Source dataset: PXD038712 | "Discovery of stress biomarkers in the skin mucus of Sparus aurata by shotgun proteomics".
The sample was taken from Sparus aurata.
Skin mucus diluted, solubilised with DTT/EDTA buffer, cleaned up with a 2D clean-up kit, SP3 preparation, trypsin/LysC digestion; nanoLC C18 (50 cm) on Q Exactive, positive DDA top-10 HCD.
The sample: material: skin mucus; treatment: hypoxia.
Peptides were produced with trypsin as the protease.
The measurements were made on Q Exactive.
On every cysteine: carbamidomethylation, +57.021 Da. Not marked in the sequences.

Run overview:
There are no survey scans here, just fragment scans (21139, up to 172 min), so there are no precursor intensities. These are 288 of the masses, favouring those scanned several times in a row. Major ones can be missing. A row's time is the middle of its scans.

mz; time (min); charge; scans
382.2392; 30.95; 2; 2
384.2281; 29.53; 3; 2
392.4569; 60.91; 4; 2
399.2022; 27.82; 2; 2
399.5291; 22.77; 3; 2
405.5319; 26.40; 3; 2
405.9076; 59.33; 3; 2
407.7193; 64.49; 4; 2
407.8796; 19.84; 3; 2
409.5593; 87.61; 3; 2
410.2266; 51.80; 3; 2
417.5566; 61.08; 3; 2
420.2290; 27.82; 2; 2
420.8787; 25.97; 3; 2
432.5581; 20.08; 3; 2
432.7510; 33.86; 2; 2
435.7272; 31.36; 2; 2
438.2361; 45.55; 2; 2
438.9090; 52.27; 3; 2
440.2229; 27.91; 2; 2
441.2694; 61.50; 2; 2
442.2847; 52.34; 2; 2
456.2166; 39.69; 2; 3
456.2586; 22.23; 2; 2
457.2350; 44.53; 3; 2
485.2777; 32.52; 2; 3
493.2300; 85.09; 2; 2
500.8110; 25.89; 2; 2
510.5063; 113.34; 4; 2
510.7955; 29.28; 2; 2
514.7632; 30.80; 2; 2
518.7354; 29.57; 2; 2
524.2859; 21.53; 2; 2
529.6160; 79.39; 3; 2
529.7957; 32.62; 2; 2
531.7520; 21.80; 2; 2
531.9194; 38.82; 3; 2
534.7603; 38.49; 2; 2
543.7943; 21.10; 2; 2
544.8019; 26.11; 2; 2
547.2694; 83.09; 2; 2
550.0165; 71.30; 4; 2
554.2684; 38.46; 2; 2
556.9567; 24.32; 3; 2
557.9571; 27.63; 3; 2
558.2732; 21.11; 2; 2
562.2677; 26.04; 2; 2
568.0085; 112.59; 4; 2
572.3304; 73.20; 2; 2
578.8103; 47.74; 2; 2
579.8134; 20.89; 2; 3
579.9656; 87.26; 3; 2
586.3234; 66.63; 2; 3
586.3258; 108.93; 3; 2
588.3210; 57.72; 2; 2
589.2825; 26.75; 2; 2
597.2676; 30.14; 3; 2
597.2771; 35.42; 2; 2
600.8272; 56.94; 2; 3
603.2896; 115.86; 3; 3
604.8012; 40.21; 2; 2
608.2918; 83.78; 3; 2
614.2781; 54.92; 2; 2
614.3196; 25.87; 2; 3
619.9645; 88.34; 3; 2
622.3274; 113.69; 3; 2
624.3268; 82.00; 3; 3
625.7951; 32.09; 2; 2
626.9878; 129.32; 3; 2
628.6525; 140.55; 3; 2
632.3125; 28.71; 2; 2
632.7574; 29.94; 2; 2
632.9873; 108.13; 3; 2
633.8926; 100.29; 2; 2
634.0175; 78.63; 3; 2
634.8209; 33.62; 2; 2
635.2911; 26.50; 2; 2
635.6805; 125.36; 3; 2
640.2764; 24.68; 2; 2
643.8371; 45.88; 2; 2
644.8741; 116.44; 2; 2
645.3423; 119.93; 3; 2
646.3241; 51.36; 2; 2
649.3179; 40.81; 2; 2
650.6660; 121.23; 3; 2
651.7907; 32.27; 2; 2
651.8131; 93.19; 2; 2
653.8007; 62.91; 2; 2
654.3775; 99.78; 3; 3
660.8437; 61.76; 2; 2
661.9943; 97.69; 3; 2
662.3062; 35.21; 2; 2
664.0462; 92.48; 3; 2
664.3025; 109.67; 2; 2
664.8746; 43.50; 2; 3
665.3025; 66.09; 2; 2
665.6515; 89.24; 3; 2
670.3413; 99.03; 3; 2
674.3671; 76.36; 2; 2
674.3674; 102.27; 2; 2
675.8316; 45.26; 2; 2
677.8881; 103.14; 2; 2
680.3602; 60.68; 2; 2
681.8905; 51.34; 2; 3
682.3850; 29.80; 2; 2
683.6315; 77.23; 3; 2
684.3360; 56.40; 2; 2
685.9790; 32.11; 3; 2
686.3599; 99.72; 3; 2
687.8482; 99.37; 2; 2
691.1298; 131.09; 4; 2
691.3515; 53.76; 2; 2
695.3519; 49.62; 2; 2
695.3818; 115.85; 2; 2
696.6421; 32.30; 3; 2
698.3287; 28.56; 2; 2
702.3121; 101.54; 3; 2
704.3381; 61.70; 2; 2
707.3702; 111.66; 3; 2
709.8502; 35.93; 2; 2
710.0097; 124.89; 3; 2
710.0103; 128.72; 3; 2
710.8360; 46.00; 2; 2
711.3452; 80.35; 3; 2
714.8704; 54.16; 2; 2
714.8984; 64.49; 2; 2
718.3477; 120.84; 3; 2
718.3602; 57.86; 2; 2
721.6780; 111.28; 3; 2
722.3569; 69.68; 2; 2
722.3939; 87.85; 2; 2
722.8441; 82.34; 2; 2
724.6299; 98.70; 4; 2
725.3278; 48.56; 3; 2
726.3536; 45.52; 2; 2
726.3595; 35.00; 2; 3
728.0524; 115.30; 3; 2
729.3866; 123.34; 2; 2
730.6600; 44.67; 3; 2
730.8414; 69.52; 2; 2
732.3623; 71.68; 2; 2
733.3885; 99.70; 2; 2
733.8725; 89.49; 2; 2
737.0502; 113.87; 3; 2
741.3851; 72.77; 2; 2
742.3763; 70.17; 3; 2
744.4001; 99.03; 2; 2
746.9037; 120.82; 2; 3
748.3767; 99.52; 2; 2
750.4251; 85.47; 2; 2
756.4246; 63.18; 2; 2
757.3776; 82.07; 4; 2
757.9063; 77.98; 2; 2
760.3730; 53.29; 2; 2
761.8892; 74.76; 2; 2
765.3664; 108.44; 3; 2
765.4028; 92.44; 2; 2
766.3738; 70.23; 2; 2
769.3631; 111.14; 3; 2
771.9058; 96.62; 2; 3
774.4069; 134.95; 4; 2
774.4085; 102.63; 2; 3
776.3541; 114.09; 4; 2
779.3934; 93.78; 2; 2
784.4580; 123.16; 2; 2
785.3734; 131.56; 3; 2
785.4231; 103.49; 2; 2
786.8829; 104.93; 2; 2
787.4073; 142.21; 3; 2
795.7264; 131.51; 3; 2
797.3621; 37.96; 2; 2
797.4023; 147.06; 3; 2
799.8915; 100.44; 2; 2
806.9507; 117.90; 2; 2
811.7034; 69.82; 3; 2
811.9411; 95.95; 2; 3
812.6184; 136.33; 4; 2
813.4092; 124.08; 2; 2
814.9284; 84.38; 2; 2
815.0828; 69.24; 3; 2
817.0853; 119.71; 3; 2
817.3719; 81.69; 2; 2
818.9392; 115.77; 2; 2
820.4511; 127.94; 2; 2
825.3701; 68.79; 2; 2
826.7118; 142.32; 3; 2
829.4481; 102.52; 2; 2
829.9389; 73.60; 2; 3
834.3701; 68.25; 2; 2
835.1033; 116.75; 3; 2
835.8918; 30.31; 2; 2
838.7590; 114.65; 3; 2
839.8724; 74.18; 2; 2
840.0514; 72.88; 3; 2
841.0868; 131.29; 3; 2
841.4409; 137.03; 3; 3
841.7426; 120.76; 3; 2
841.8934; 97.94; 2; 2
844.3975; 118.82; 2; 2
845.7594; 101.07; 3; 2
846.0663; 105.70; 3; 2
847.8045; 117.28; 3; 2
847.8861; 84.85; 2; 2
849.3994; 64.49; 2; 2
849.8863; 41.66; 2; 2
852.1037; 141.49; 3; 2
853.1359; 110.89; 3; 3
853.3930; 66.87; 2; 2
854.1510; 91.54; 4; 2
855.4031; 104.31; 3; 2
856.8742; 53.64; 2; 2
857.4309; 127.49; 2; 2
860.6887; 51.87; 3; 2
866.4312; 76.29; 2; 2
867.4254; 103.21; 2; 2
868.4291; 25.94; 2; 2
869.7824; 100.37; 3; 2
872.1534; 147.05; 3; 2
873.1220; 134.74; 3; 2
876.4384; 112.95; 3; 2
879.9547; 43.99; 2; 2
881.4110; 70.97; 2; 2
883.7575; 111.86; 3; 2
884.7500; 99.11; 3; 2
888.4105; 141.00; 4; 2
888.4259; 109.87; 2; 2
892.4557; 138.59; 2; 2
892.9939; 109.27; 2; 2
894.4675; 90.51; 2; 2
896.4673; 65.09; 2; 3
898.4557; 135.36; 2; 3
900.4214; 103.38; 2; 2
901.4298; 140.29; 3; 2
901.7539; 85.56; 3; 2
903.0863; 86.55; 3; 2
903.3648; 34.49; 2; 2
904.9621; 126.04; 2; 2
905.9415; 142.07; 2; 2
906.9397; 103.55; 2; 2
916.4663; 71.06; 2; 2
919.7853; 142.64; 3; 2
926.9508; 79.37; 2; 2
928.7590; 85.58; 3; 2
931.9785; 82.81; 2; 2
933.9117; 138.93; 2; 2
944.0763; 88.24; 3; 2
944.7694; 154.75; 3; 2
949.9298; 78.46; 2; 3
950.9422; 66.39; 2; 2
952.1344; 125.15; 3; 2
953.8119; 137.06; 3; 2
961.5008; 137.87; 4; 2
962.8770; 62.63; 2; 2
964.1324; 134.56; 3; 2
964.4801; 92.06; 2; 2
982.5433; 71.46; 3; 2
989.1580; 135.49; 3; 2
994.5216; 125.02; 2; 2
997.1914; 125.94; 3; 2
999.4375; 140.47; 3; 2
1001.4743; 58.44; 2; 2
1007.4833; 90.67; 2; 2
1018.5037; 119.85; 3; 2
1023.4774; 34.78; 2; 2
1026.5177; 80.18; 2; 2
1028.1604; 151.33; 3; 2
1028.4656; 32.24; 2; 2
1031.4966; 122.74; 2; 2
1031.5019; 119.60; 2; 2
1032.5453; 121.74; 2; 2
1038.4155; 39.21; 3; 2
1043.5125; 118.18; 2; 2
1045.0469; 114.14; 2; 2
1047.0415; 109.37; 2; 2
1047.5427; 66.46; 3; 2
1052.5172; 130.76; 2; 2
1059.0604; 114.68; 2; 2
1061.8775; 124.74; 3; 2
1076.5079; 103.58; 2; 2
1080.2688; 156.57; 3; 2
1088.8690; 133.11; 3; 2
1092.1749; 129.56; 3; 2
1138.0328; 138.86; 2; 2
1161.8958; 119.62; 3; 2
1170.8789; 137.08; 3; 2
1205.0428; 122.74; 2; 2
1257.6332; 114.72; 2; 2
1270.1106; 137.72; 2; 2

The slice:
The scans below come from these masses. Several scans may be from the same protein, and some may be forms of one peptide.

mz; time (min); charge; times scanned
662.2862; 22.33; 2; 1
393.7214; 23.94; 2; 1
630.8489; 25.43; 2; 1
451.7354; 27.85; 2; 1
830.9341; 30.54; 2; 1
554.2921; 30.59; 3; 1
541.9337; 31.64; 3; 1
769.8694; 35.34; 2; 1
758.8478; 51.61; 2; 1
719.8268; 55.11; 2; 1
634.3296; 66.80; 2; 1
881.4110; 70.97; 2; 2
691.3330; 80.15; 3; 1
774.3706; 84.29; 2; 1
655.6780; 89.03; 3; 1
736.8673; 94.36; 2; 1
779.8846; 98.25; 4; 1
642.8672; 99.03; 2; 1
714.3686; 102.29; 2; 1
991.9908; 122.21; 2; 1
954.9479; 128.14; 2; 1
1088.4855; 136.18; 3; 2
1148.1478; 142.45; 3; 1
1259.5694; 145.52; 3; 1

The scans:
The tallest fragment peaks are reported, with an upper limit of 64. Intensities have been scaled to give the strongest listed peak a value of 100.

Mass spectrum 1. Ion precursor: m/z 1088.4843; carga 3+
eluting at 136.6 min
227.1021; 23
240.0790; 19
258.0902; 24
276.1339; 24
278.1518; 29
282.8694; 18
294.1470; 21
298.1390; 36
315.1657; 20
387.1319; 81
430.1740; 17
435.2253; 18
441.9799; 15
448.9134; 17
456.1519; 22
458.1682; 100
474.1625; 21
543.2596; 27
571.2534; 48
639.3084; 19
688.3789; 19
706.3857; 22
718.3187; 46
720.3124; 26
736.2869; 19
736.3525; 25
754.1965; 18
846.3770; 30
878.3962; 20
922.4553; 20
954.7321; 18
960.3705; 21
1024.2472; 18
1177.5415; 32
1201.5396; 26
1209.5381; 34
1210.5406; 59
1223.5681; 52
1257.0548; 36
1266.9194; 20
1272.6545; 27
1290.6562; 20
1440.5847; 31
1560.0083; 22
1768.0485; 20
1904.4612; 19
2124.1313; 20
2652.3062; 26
Sequence: unknown

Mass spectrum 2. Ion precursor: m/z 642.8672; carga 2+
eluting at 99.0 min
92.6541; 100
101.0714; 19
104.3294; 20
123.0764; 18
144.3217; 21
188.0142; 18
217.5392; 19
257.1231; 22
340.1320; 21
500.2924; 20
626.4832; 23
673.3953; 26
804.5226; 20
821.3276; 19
Sequence: QQILELEKQR
Certainty: uncertain, 60%
Also possible: anything else (uncertain, 40%)
From: Trichohyalin-like (LOC115581325, A0A671U6P6), if the peptide is right
Peak labels: 673.3953 [y5] | 257.1231 [b2] | 101.0714 [a1]

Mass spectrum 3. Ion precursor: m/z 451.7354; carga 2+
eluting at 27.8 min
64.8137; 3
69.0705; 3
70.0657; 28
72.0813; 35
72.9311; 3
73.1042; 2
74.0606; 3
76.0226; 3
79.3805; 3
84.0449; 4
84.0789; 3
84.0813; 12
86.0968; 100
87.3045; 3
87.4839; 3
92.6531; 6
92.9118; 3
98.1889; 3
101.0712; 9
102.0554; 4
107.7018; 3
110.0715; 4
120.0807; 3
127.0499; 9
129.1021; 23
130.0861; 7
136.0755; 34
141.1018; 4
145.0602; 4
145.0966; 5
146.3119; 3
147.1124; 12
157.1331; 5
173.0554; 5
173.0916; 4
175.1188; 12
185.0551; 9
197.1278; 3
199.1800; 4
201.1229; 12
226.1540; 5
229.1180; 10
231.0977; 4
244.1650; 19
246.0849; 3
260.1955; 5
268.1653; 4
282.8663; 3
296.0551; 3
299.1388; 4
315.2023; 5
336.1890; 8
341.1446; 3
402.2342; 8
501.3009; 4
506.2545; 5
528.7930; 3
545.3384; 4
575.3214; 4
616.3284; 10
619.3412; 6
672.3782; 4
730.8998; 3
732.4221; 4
Sequence: GDIDVSAPK via the M+1 peak
Certainty: secure, 99%
Also possible: nothing close
From: AHNAK nucleoprotein (AHNAK, A0A671VWS5)
Peak labels: 147.1124 [y1] | 244.1650 [y2] | 315.2023 [y3] | 402.2342 [y4] | 501.3009 [y5] | 616.3284 [y6] | 173.0554 [b2] | 129.1021 [y1-H2O] | 130.0861 [y1-NH3] | 226.1540 [y2-H2O] | 145.0602 [a2] | 201.1229 [int. DI-CO] | 229.1180 [int. DI] | 70.0657 [P immonium] | 72.0813 [V immonium] | 84.0813 [K-NH3 immonium] | 86.0968 [L/I immonium]

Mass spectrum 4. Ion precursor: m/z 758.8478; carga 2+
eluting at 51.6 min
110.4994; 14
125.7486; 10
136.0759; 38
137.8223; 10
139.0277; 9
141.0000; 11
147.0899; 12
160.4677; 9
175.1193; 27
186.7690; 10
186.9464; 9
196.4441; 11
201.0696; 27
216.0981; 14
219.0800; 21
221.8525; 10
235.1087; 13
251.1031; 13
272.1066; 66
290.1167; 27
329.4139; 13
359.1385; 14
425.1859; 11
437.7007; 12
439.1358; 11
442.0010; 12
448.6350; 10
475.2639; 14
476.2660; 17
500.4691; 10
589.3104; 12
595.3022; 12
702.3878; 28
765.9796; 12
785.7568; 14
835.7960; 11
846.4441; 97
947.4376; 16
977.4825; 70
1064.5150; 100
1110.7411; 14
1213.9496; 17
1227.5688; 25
Sequence: MSAYSMSGGAVSGGVR
Certainty: secure, 99%
Also possible: nothing close
From: Keratin, type I cytoskeletal 13-like (LOC115576003, A0A671WE89) (or a close relative)
Peak labels: 175.1193 [y1] | 475.2639 [y5] | 702.3878 [y8] | 846.4441 [y10] | 977.4825 [y11] | 1064.5150 [y12] | 1227.5688 [y13] | 219.0800 [b2] | 290.1167 [b3] | 201.0696 [b2-H2O] | 272.1066 [b3-H2O] | 235.1087 [int. AY] | 251.1031 [int. YS] | 136.0759 [Y immonium]

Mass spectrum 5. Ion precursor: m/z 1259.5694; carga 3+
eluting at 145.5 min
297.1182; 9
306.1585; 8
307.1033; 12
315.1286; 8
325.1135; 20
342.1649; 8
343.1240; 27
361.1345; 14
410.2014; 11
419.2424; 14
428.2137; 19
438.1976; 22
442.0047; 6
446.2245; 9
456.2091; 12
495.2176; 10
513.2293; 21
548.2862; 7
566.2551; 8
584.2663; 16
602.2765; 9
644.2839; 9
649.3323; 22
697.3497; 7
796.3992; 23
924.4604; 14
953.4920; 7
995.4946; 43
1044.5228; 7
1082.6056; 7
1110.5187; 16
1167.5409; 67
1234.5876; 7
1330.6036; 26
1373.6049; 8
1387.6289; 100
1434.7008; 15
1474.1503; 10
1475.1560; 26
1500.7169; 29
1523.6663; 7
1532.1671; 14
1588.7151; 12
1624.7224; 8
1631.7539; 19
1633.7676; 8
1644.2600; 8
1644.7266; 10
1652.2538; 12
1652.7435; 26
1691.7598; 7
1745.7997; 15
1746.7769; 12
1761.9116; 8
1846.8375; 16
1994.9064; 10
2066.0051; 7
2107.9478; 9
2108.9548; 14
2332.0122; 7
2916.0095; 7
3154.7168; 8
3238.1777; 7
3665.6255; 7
Sequence: EGSSIGAIDSNLDWSHNFTNMLGYGDAQFTELMR
Certainty: secure, 99%
Also possible: nothing close
From: Citrate synthase (CS, A0A0B4KJH3)
Peak labels: 306.1585 [y2] | 419.2424 [y3] | 548.2862 [y4] | 649.3323 [y5] | 796.3992 [y6] | 924.4604 [y7] | 995.4946 [y8] | 1110.5187 [y9] | 1167.5409 [y10] | 1330.6036 [y11] | 1387.6289 [y12] | 1500.7169 [y13] | 1631.7539 [y14] | 1745.7997 [y15] | 1846.8375 [y16] | 2107.9478 [y18] | 1373.6049 [y23^2+] | 1474.1503 [y25^2+] | 1652.2538 [y29^2+] | 361.1345 [b4] | 602.2765 [b7] | 343.1240 [b4-H2O] | 456.2091 [b5-H2O] | 513.2293 [b6-H2O] | 697.3497 [b8-H2O] | 315.1286 [int. DAQ] | 1652.7435 [y29^2+ isotope] | 2108.9548 [y18 isotope]

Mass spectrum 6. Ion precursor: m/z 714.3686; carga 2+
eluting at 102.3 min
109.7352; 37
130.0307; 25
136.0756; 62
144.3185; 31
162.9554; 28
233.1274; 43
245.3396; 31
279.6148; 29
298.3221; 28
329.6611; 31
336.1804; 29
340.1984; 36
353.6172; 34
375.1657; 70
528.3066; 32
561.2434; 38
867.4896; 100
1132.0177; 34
Sequence: NPYWPNKPIADL
Certainty: probable, 90%
Also possible: nothing close
From: ATP synthase subunit d, mitochondrial (LOC115584057, A0A671TY78)
Peak labels: 528.3066 [y5] | 867.4896 [y8] | 375.1657 [b3] | 561.2434 [b4] | 340.1984 [int. PNK] | 136.0756 [Y immonium]

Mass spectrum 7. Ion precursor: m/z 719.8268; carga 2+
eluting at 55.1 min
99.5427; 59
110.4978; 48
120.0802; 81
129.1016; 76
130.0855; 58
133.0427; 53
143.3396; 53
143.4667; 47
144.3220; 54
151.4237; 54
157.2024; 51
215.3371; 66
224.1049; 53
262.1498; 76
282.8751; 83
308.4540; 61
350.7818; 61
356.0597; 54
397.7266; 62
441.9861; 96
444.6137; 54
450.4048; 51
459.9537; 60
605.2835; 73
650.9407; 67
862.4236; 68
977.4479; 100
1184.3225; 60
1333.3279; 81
Sequence: TSLCDGTVLDDSR
Certainty: probable, 90%
Also possible: nothing close
From: peptidylprolyl isomerase (AIP, A0A671X2U0)
Peak labels: 262.1498 [y2] | 605.2835 [y5] | 862.4236 [y8] | 977.4479 [y9] | 133.0427 [C(cam) immonium]

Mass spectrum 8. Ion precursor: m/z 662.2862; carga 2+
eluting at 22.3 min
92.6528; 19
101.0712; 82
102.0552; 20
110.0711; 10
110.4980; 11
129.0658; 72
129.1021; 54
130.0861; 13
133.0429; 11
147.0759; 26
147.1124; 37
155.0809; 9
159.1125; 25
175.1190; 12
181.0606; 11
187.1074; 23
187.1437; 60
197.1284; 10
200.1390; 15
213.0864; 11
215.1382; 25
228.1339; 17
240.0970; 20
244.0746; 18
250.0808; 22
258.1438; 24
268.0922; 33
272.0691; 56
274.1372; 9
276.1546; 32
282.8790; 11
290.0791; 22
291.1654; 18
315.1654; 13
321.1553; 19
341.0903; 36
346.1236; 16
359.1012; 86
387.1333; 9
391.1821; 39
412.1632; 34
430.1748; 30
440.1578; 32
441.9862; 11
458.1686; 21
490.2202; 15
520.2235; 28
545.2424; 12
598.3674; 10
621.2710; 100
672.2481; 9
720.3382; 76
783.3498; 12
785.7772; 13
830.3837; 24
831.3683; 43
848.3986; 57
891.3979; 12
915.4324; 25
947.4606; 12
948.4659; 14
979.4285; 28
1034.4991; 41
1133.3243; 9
Sequence: ECSVQVTEDEK
Certainty: probable, 90%
Also possible: nothing close
From: Ubiquitin like 4A (UBL4A, A0A671V7F3)
Peak labels: 147.1124 [y1] | 276.1546 [y2] | 391.1821 [y3] | 520.2235 [y4] | 621.2710 [y5] | 720.3382 [y6] | 848.3986 [y7] | 947.4606 [y8] | 1034.4991 [y9] | 290.0791 [b2] | 129.1021 [y1-H2O] | 130.0861 [y1-NH3] | 258.1438 [y2-H2O] | 830.3837 [y7-H2O] | 831.3683 [y7-NH3] | 272.0691 [b2-H2O] | 359.1012 [b3-H2O] | 458.1686 [b4-H2O] | 102.0552 [a1] | 159.1125 [int. SV-CO] | 187.1074 [int. SV] | 200.1390 [int. VQ-CO] | 228.1339 [int. VQ] | 315.1654 [int. SVQ] | 346.1236 [int. TED] | 101.0712 [Q immonium] | 133.0429 [C(cam) immonium] | 948.4659 [y8 isotope]

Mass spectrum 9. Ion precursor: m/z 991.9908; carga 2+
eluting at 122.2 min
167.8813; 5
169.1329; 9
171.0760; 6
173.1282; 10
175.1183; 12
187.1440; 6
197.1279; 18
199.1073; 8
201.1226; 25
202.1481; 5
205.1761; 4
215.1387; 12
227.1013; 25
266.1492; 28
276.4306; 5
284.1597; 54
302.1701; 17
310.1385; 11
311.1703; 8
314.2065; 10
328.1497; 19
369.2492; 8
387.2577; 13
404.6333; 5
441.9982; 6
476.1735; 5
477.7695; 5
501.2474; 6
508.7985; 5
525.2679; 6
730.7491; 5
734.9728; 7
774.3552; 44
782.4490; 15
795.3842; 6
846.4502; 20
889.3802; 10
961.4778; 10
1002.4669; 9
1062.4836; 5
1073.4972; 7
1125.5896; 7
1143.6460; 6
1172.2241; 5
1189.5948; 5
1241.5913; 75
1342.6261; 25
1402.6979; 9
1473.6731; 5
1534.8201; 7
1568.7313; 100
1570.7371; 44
Sequence: LTSLPETPAAIDWSYYR
Certainty: probable, 90%
Also possible: nothing close
From: ATP synthase subunit d, mitochondrial (LOC115584057, A0A671TY78)
Peak labels: 175.1183 [y1] | 501.2474 [y3] | 774.3552 [y5] | 889.3802 [y6] | 1002.4669 [y7] | 1073.4972 [y8] | 1241.5913 [y10] | 1342.6261 [y11] | 1568.7313 [y13] | 215.1387 [b2] | 302.1701 [b3] | 197.1279 [b2-H2O] | 284.1597 [b3-H2O] | 187.1440 [a2] | 173.1282 [int. SL-CO] | 199.1073 [int. TP] | 201.1226 [int. SL] | 227.1013 [int. PE] | 310.1385 [int. PET-H2O] | 328.1497 [int. PET]

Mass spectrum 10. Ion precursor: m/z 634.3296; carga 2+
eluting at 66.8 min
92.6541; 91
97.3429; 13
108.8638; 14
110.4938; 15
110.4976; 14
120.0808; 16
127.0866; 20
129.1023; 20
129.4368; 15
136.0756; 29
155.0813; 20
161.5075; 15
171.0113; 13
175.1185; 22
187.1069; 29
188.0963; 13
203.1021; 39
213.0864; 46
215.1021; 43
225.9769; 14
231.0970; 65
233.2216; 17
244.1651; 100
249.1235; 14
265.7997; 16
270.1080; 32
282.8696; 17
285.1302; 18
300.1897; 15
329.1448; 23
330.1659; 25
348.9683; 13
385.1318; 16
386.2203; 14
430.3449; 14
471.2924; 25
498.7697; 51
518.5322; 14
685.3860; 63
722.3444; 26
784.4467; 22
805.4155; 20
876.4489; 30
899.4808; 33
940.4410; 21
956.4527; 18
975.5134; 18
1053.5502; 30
Sequence: VDGPDVDVNLPK
Certainty: secure, 99%
Also possible: nothing close
From: AHNAK nucleoprotein (AHNAK, A0A671VWS5)
Peak labels: 244.1651 [y2] | 471.2924 [y4] | 685.3860 [y6] | 784.4467 [y7] | 899.4808 [y8] | 498.7697 [y9^2+] | 1053.5502 [y10] | 215.1021 [b2] | 129.1023 [y1-H2O] | 187.1069 [a2] | 270.1080 [int. DGP] | 329.1448 [int. DVN] | 385.1318 [int. DGPD]

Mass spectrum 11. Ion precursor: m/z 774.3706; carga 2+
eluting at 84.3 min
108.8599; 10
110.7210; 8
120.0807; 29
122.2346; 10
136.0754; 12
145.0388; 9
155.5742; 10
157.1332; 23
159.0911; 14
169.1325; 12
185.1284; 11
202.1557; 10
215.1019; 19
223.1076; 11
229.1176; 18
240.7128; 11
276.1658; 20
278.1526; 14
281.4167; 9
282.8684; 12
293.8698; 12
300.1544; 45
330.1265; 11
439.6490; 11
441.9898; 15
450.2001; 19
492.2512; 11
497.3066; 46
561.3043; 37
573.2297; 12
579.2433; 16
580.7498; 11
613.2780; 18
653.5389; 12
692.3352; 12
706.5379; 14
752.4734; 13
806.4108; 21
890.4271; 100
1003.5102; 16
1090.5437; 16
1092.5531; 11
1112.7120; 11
Sequence: GDVDASLPTIEGDMK
Certainty: probable, 90%
Also possible: nothing close
From: AHNAK nucleoprotein (AHNAK, A0A671VWS5)
Peak labels: 278.1526 [y2] | 450.2001 [y4] | 579.2433 [y5] | 890.4271 [y8] | 1003.5102 [y9] | 1090.5437 [y10] | 300.1544 [int. IEG] | 330.1265 [int. DVD] | 613.2780 [int. PTIEGD]

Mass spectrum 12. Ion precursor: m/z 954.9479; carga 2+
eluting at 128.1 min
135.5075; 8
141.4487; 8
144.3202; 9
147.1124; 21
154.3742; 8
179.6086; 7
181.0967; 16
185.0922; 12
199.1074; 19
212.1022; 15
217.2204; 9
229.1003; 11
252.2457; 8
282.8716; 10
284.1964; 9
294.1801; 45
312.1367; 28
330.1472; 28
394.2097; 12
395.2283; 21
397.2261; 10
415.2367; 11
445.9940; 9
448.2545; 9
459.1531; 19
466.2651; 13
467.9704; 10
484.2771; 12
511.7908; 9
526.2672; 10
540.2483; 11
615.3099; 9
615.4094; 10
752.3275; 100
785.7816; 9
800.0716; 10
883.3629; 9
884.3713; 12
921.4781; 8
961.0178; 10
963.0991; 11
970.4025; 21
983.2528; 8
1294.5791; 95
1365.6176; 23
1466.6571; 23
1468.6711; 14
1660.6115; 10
Sequence: MPTITAPNISMPDMDFK
Certainty: secure, 99%
Also possible: nothing close
From: AHNAK nucleoprotein (AHNAK, A0A671VWS5)
Peak labels: 147.1124 [y1] | 294.1801 [y2] | 540.2483 [y4] | 752.3275 [y6] | 883.3629 [y7] | 970.4025 [y8] | 1294.5791 [y11] | 1365.6176 [y12] | 1466.6571 [y13] | 229.1003 [b2] | 330.1472 [b3] | 615.3099 [b6] | 312.1367 [b3-H2O] | 526.2672 [b5-H2O] | 921.4781 [b9-H2O] | 181.0967 [int. PT-H2O] | 199.1074 [int. PT] | 212.1022 [int. PN] | 459.1531 [int. PDMD] | 484.2771 [int. PTITA]

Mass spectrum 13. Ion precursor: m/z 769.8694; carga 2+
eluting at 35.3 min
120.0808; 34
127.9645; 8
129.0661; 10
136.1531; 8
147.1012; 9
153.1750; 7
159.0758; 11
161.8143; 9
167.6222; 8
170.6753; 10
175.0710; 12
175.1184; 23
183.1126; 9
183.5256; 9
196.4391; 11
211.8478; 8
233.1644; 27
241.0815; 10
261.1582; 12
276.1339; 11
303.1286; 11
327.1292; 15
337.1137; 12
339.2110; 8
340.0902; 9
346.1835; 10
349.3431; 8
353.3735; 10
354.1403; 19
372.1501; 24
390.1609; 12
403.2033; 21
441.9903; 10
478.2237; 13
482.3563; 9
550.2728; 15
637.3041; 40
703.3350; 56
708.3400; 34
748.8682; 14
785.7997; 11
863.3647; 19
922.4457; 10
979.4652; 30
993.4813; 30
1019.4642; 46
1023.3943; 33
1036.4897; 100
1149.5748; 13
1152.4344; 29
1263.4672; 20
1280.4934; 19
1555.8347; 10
Sequence: SSAGSIGGGR(cit)ASFGGGGR
Certainty: probable, 90%
Also possible: nothing close
From: Keratin, type I cytoskeletal 13-like (LOC115576003, A0A671WE89) (or a close relative)
Peak labels: 175.1184 [y1] | 346.1835 [y4] | 403.2033 [y5] | 550.2728 [y6] | 637.3041 [y7] | 708.3400 [y8] | 922.4457 [y10] | 979.4652 [y11] | 1036.4897 [y12] | 1149.5748 [y13] | 175.0710 [b2] | 303.1286 [b4] | 390.1609 [b5] | 1019.4642 [y12-NH3] | 372.1501 [b5-H2O] | 129.0661 [int. AG] | 159.0758 [int. SA] | 120.0808 [F immonium]

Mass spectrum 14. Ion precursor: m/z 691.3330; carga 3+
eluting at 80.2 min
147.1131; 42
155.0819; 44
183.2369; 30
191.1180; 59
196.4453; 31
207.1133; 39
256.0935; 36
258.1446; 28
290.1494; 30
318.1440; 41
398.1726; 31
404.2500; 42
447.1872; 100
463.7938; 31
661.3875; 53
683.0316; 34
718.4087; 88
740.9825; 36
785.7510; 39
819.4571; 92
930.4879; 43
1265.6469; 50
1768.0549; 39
Sequence: AFGTDSEVPGYETGGTVSGIK
Certainty: probable, 90%
Also possible: nothing close
From: AHNAK nucleoprotein (AHNAK, A0A671VWS5)
Peak labels: 147.1131 [y1] | 404.2500 [y4] | 661.3875 [y7] | 718.4087 [y8] | 819.4571 [y9] | 1265.6469 [y13] | 930.4879 [y10-H2O] | 191.1180 [a2] | 155.0819 [int. PG] | 258.1446 [int. GTV] | 318.1440 [int. PGY] | 447.1872 [int. PGYE]

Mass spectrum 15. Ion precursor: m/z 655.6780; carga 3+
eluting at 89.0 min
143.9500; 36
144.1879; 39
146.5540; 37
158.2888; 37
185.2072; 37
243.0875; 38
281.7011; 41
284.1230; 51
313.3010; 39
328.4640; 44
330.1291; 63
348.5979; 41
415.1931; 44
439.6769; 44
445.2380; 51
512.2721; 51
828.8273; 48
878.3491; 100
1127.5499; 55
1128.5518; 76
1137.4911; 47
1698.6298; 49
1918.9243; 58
Sequence: APDVDIKVPEVDIEGPSGK
Certainty: uncertain, 60%
Also possible: anything else (uncertain, 40%)
From: AHNAK nucleoprotein (AHNAK, A0A671VWS5), if the peptide is right
Peak labels: 445.2380 [y5] | 1127.5499 [y11] | 284.1230 [b3] | 1128.5518 [y11 isotope]

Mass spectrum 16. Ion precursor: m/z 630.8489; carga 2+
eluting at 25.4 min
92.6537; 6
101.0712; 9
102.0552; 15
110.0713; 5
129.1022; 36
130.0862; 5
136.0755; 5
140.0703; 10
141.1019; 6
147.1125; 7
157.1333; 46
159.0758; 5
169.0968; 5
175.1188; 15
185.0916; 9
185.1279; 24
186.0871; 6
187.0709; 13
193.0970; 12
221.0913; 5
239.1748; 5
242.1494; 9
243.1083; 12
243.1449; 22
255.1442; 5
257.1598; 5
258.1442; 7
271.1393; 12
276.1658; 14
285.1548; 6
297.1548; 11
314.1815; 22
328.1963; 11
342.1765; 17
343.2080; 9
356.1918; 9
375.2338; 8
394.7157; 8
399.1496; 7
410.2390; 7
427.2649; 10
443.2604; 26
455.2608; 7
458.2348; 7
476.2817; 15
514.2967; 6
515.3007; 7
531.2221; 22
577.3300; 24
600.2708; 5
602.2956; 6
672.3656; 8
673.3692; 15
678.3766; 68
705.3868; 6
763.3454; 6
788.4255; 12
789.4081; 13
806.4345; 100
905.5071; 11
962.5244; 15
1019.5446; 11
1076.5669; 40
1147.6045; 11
Sequence: LAGGGVQTTTVTR
Certainty: secure, 99%
Also possible: nothing close
From: AHNAK nucleoprotein (AHNAK, A0A671VWS5)
Peak labels: 175.1188 [y1] | 276.1658 [y2] | 375.2338 [y3] | 476.2817 [y4] | 577.3300 [y5] | 678.3766 [y6] | 806.4345 [y7] | 905.5071 [y8] | 962.5244 [y9] | 1019.5446 [y10] | 1076.5669 [y11] | 1147.6045 [y12] | 185.1279 [b2] | 242.1494 [b3] | 356.1918 [b5] | 455.2608 [b6] | 788.4255 [y7-H2O] | 789.4081 [y7-NH3] | 394.7157 [y7-H2O^2+] | 157.1333 [a2] | 328.1963 [a5] | 427.2649 [a6] | 186.0871 [int. AGG] | 243.1083 [int. AGGG] | 271.1393 [int. GGGV] | 285.1548 [int. GVQ] | 342.1765 [int. GGVQ] | 101.0712 [Q immonium]

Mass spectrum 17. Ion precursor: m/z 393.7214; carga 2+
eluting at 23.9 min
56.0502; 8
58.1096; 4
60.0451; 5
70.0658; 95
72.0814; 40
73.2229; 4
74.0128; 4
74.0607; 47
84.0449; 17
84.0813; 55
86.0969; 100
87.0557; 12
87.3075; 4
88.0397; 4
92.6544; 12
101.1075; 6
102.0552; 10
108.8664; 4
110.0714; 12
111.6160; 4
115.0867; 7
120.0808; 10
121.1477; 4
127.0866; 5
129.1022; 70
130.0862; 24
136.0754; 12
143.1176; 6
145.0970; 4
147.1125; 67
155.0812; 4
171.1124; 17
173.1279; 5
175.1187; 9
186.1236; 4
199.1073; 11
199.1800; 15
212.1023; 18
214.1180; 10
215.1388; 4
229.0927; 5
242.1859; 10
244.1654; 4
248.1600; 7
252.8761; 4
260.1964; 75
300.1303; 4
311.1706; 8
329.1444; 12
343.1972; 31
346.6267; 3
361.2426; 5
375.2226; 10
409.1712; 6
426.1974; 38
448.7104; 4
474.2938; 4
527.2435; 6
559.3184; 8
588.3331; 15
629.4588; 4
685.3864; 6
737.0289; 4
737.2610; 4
Sequence: TPNVDIK
Certainty: secure, 99%
Also possible: nothing close
From: AHNAK nucleoprotein (AHNAK, A0A671VWS5)
Peak labels: 147.1125 [y1] | 260.1964 [y2] | 375.2226 [y3] | 474.2938 [y4] | 588.3331 [y5] | 685.3864 [y6] | 343.1972 [y6^2+] | 199.1073 [b2] | 527.2435 [b5] | 129.1022 [y1-H2O] | 130.0862 [y1-NH3] | 242.1859 [y2-H2O] | 74.0607 [a1] | 171.1124 [a2] | 186.1236 [int. NV-CO] | 212.1023 [int. PN] | 214.1180 [int. NV] | 311.1706 [int. PNV] | 329.1444 [int. NVD] | 426.1974 [int. PNVD] | 70.0658 [P immonium] | 72.0814 [V immonium] | 84.0813 [K-NH3 immonium] | 86.0969 [L/I immonium] | 87.0557 [N immonium] | 88.0397 [D immonium] | 101.1075 [K immonium]

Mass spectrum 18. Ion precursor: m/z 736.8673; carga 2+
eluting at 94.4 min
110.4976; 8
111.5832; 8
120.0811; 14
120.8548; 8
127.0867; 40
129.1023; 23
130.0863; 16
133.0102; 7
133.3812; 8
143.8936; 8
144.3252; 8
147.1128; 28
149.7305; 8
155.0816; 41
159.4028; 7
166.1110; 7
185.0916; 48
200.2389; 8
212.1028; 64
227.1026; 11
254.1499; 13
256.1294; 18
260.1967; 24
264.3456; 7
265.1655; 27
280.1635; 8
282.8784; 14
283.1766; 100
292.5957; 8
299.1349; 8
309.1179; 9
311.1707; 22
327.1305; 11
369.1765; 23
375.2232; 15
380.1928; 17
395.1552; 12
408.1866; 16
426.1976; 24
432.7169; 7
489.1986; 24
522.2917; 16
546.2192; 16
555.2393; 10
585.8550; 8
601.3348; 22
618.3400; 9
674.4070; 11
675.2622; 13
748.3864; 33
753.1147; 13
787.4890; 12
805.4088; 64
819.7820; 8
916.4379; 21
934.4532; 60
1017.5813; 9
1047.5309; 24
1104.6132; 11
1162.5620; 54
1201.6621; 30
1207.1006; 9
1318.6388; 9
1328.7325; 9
Sequence: GPGVDIEGPEFDIK
Certainty: secure, 99%
Also possible: nothing close
From: AHNAK nucleoprotein (AHNAK, A0A671VWS5)
Peak labels: 147.1128 [y1] | 260.1967 [y2] | 375.2232 [y3] | 522.2917 [y4] | 748.3864 [y6] | 805.4088 [y7] | 934.4532 [y8] | 1047.5309 [y9] | 1162.5620 [y10] | 155.0816 [b2] | 212.1028 [b3] | 311.1707 [b4] | 426.1976 [b5] | 129.1023 [y1-H2O] | 130.0863 [y1-NH3] | 916.4379 [y8-H2O] | 408.1866 [b5-H2O] | 127.0867 [a2] | 283.1766 [a4] | 227.1026 [int. PE] | 254.1499 [int. PGV] | 369.1765 [int. PGVD] | 489.1986 [int. PEFD] | 120.0811 [F immonium]

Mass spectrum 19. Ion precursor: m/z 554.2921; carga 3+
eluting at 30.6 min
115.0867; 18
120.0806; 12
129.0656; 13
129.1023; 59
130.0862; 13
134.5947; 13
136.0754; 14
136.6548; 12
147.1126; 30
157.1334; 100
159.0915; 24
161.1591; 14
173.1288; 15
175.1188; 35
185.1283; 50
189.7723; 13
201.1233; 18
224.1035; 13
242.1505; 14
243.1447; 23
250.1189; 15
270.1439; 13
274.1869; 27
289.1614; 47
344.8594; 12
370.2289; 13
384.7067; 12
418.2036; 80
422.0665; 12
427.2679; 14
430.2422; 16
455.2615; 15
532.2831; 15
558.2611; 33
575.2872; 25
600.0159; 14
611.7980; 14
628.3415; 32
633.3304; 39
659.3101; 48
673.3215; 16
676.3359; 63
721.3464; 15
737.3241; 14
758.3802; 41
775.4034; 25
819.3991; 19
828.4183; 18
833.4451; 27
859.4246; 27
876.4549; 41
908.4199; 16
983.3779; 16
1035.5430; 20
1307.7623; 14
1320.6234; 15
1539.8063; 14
Relative to scan 16, the neutral mass is about 400.17 Da heavier. Shared peaks include that scan's b2, b3, b6 and y1. Shifted by that mass: scan 16's y2 to 676.3359 (y6 here), y3 to 775.4034 (y7 here), y4 to 876.4549 (y8 here).
Sequence: LAGGGVQTTTVTR(cit)EGGR
Certainty: probable, 90%
Also possible: nothing close
From: AHNAK nucleoprotein (AHNAK, A0A671VWS5)
Peak labels: 175.1188 [y1] | 289.1614 [y3] | 418.2036 [y4] | 575.2872 [y5] | 676.3359 [y6] | 775.4034 [y7] | 876.4549 [y8] | 185.1283 [b2] | 242.1505 [b3] | 455.2615 [b6] | 558.2611 [y5-NH3] | 659.3101 [y6-NH3] | 758.3802 [y7-NH3] | 859.4246 [y8-NH3] | 157.1334 [a2] | 427.2679 [a6] | 129.0656 [int. AG] | 173.1288 [int. TV-CO] | 201.1233 [int. TV]

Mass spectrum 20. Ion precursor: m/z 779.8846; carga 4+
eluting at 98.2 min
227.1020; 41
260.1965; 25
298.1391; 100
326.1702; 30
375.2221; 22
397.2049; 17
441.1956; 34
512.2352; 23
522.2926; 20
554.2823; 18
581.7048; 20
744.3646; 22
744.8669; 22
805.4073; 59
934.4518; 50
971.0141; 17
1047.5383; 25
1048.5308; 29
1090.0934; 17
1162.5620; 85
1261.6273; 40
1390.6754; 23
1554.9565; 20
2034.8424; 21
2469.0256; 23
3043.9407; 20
Sequence: GDVDASLPKIEGDM(ox)KGPEVDIEGPEFDIK
Certainty: probable, 90%
Also possible: nothing close
From: AHNAK nucleoprotein (AHNAK, A0A671VWS5)
Peak labels: 260.1965 [y2] | 375.2221 [y3] | 522.2926 [y4] | 326.1702 [y5^2+] | 805.4073 [y7] | 934.4518 [y8] | 1047.5383 [y9] | 1162.5620 [y10] | 1261.6273 [y11] | 1390.6754 [y12] | 744.3646 [y13^2+] | 554.2823 [b11-H2O^2+] | 227.1020 [int. PE] | 397.2049 [int. IEGP] | 441.1956 [int. PEVD] | 744.8669 [y13^2+ isotope]

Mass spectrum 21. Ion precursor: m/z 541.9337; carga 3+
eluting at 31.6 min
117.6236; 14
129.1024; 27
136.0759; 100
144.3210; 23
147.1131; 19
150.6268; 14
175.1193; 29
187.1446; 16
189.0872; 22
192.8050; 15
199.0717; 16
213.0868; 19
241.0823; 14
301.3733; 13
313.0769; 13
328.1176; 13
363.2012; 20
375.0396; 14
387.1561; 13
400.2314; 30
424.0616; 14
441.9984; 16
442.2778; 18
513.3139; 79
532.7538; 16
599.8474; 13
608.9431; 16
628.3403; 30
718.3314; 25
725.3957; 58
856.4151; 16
Sequence: ATHGPGQSYPDLPQR
Certainty: probable, 90%
Also possible: nothing close
From: B30.2/SPRY domain-containing protein (LOC115570627, A0A671Y2X0)
Peak labels: 175.1193 [y1] | 400.2314 [y3] | 513.3139 [y4] | 628.3403 [y5] | 725.3957 [y6] | 363.2012 [y6^2+] | 718.3314 [b8-H2O] | 213.0868 [int. PD] | 136.0759 [Y immonium]

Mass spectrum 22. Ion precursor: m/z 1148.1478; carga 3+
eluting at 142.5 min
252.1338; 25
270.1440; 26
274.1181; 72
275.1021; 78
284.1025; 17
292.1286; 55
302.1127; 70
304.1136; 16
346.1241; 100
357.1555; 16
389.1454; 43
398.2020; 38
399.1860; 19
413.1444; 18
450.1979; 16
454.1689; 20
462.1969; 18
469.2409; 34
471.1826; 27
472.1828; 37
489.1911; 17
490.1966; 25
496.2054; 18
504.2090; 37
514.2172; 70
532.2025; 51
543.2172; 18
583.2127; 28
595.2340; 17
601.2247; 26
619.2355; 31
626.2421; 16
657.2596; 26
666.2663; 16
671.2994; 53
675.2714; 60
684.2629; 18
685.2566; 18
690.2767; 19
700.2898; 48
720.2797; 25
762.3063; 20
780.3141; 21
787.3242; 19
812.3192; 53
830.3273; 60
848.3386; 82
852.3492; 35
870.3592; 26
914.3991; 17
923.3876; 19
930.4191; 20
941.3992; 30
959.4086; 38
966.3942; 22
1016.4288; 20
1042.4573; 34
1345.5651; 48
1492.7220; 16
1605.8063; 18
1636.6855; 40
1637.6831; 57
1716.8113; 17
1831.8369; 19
Sequence: TEDWSTQPATEDWSTAPTAQASDWGGATSDWS
Certainty: probable, 90%
Also possible: nothing close
From: Small ribosomal subunit protein uS2 (rpsa, Q4QY71)
Peak labels: 292.1286 [y2] | 595.2340 [y5] | 666.2663 [y6] | 780.3141 [y8] | 966.3942 [y9] | 1636.6855 [y16] | 346.1241 [b3] | 532.2025 [b4] | 619.2355 [b5] | 720.2797 [b6] | 848.3386 [b7] | 1016.4288 [b9] | 274.1181 [y2-H2O] | 389.1454 [y3-H2O] | 762.3063 [y8-H2O] | 601.2247 [b5-H2O] | 830.3273 [b7-H2O] | 504.2090 [a4] | 252.1338 [int. PAT-H2O] | 270.1440 [int. PAT] | 304.1136 [int. TSD] | 398.2020 [int. TQPA] | 399.1860 [int. PATE] | 469.2409 [int. PTAQA] | 700.2898 [int. PATEDW] | 1637.6831 [y16 isotope]
Likely co-fragmented peptide: MDATAAELVEERDTALDFLGQ, 2+, precursor 1148.04. Ions: 490.1966 [b5] | 690.2767 [b7] | 1492.7220 [y13] | 1605.8063 [y14] | 1716.8113 [b16] | 1831.8369 [b17]

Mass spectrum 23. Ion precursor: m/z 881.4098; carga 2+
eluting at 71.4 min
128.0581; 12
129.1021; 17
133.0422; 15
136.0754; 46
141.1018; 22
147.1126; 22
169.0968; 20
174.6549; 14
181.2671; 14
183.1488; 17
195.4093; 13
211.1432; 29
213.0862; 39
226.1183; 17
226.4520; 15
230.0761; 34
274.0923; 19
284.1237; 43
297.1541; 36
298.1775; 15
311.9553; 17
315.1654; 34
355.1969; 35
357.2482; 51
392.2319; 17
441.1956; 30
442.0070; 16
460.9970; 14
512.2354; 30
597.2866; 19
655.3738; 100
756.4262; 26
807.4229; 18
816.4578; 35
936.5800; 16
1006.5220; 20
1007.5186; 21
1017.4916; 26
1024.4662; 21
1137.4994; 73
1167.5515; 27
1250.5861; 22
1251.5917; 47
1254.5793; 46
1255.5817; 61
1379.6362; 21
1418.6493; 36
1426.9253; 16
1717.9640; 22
Sequence: APDVEIGGPDVDTEGYK
Certainty: probable, 90%
Also possible: nothing close
From: AHNAK nucleoprotein (AHNAK, A0A671VWS5)
Peak labels: 147.1126 [y1] | 597.2866 [y5] | 1137.4994 [y11] | 1250.5861 [y12] | 1379.6362 [y13] | 169.0968 [b2] | 284.1237 [b3] | 512.2354 [b5] | 129.1021 [y1-H2O] | 141.1018 [a2] | 441.1956 [int. PDVE] | 136.0754 [Y immonium]
Likely co-fragmented peptide: GDGLYSCSYTPNSPLK, 2+, precursor 879.90. Ions: 230.0761 [b3] | 357.2482 [y3] | 655.3738 [y6] | 756.4262 [y7] | 1006.5220 [y9]

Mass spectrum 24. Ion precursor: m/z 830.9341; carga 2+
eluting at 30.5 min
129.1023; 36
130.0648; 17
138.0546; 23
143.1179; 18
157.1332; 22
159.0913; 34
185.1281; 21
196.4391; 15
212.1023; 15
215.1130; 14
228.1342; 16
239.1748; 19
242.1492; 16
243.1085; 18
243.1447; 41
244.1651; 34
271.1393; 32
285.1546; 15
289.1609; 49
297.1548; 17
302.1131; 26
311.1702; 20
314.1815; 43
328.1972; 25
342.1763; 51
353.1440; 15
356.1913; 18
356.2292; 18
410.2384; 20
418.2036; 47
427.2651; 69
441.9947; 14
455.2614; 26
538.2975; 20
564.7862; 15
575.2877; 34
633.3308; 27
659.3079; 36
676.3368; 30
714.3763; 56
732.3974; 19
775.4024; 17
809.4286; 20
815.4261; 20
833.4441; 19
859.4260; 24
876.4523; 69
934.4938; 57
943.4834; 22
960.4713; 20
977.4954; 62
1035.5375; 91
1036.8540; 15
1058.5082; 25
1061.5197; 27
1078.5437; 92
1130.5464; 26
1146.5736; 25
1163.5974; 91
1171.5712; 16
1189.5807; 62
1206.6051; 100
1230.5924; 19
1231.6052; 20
Same neutral mass as scan 19, in a different charge state and at about the same time. Shared peaks include scan 19's b3, b6, y3, y4, y5, y6, y7 and y8.
Sequence: LAGGGVQTTTVTR(cit)EGGR
Certainty: probable, 90%
Also possible: nothing close
From: AHNAK nucleoprotein (AHNAK, A0A671VWS5)
Peak labels: 289.1609 [y3] | 418.2036 [y4] | 575.2877 [y5] | 676.3368 [y6] | 775.4024 [y7] | 876.4523 [y8] | 977.4954 [y9] | 1078.5437 [y10] | 1206.6051 [y11] | 185.1281 [b2] | 242.1492 [b3] | 356.1913 [b5] | 455.2614 [b6] | 215.1130 [y2-NH3] | 659.3079 [y6-NH3] | 859.4260 [y8-NH3] | 960.4713 [y9-NH3] | 1061.5197 [y10-NH3] | 1189.5807 [y11-NH3] | 157.1332 [a2] | 328.1972 [a5] | 427.2651 [a6] | 243.1085 [int. AGGG] | 271.1393 [int. GGGV] | 285.1546 [int. GVQ] | 342.1763 [int. GGVQ]

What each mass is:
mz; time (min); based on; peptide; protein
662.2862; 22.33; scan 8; ECSVQVTEDEK; UBL4A
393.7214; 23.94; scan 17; TPNVDIK; AHNAK
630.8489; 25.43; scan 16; LAGGGVQTTTVTR; AHNAK
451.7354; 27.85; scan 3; GDIDVSAPK via the M+1 peak; AHNAK
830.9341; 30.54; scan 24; LAGGGVQTTTVTR(cit)EGGR; AHNAK
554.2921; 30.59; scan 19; LAGGGVQTTTVTR(cit)EGGR; AHNAK
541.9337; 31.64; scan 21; ATHGPGQSYPDLPQR; B30.2/SPRY domain-containing protein (A0A671Y2X0)
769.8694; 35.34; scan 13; SSAGSIGGGR(cit)ASFGGGGR; Keratin, type I cytoskeletal 13-like (A0A671WE89) (or a close relative)
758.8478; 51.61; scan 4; MSAYSMSGGAVSGGVR; Keratin, type I cytoskeletal 13-like (A0A671WE89) (or a close relative)
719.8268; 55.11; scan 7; TSLCDGTVLDDSR; AIP
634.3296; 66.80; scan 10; VDGPDVDVNLPK; AHNAK
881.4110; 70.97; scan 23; APDVEIGGPDVDTEGYK; AHNAK
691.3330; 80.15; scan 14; AFGTDSEVPGYETGGTVSGIK; AHNAK
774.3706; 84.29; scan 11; GDVDASLPTIEGDMK; AHNAK
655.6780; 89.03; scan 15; APDVDIKVPEVDIEGPSGK (uncertain); AHNAK, if the peptide is right
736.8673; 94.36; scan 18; GPGVDIEGPEFDIK; AHNAK
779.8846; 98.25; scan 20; GDVDASLPKIEGDM(ox)KGPEVDIEGPEFDIK; AHNAK
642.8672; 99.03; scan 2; QQILELEKQR (uncertain); Trichohyalin-like (A0A671U6P6), if the peptide is right
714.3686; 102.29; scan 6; NPYWPNKPIADL; ATP synthase subunit d, mitochondrial (A0A671TY78)
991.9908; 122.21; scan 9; LTSLPETPAAIDWSYYR; ATP synthase subunit d, mitochondrial (A0A671TY78)
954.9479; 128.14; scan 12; MPTITAPNISMPDMDFK; AHNAK
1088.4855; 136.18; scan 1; unlabelled; -
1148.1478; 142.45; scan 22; TEDWSTQPATEDWSTAPTAQASDWGGATSDWS; rpsa
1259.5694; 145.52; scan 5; EGSSIGAIDSNLDWSHNFTNMLGYGDAQFTELMR; Citrate synthase (A0A0B4KJH3)

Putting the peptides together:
- Scans 3, 10, 11, 12, 14, 16, 17, 18, 19, 20, 23 and 24: 11 peptides of AHNAK nucleoprotein (AHNAK, A0A671VWS5). These scans cover residues 185-201, 385-405, 737-753, 1015-1021, 1326-1342, 4177-4191, 4415-4443, 4942-4953, 5025-5038 and 5360-5368 of its 6582 residues. Scan 15 may belong here too.
- Scans 4 and 13: 2 peptides of Keratin, type I cytoskeletal 13-like (LOC115576003, A0A671WE89). These scans cover residues 6-39 of its 409 residues.
- Scans 6 and 9: 2 peptides of ATP synthase subunit d, mitochondrial (LOC115584057, A0A671TY78). These scans cover residues 65-81 and 173-184 of its 184 residues.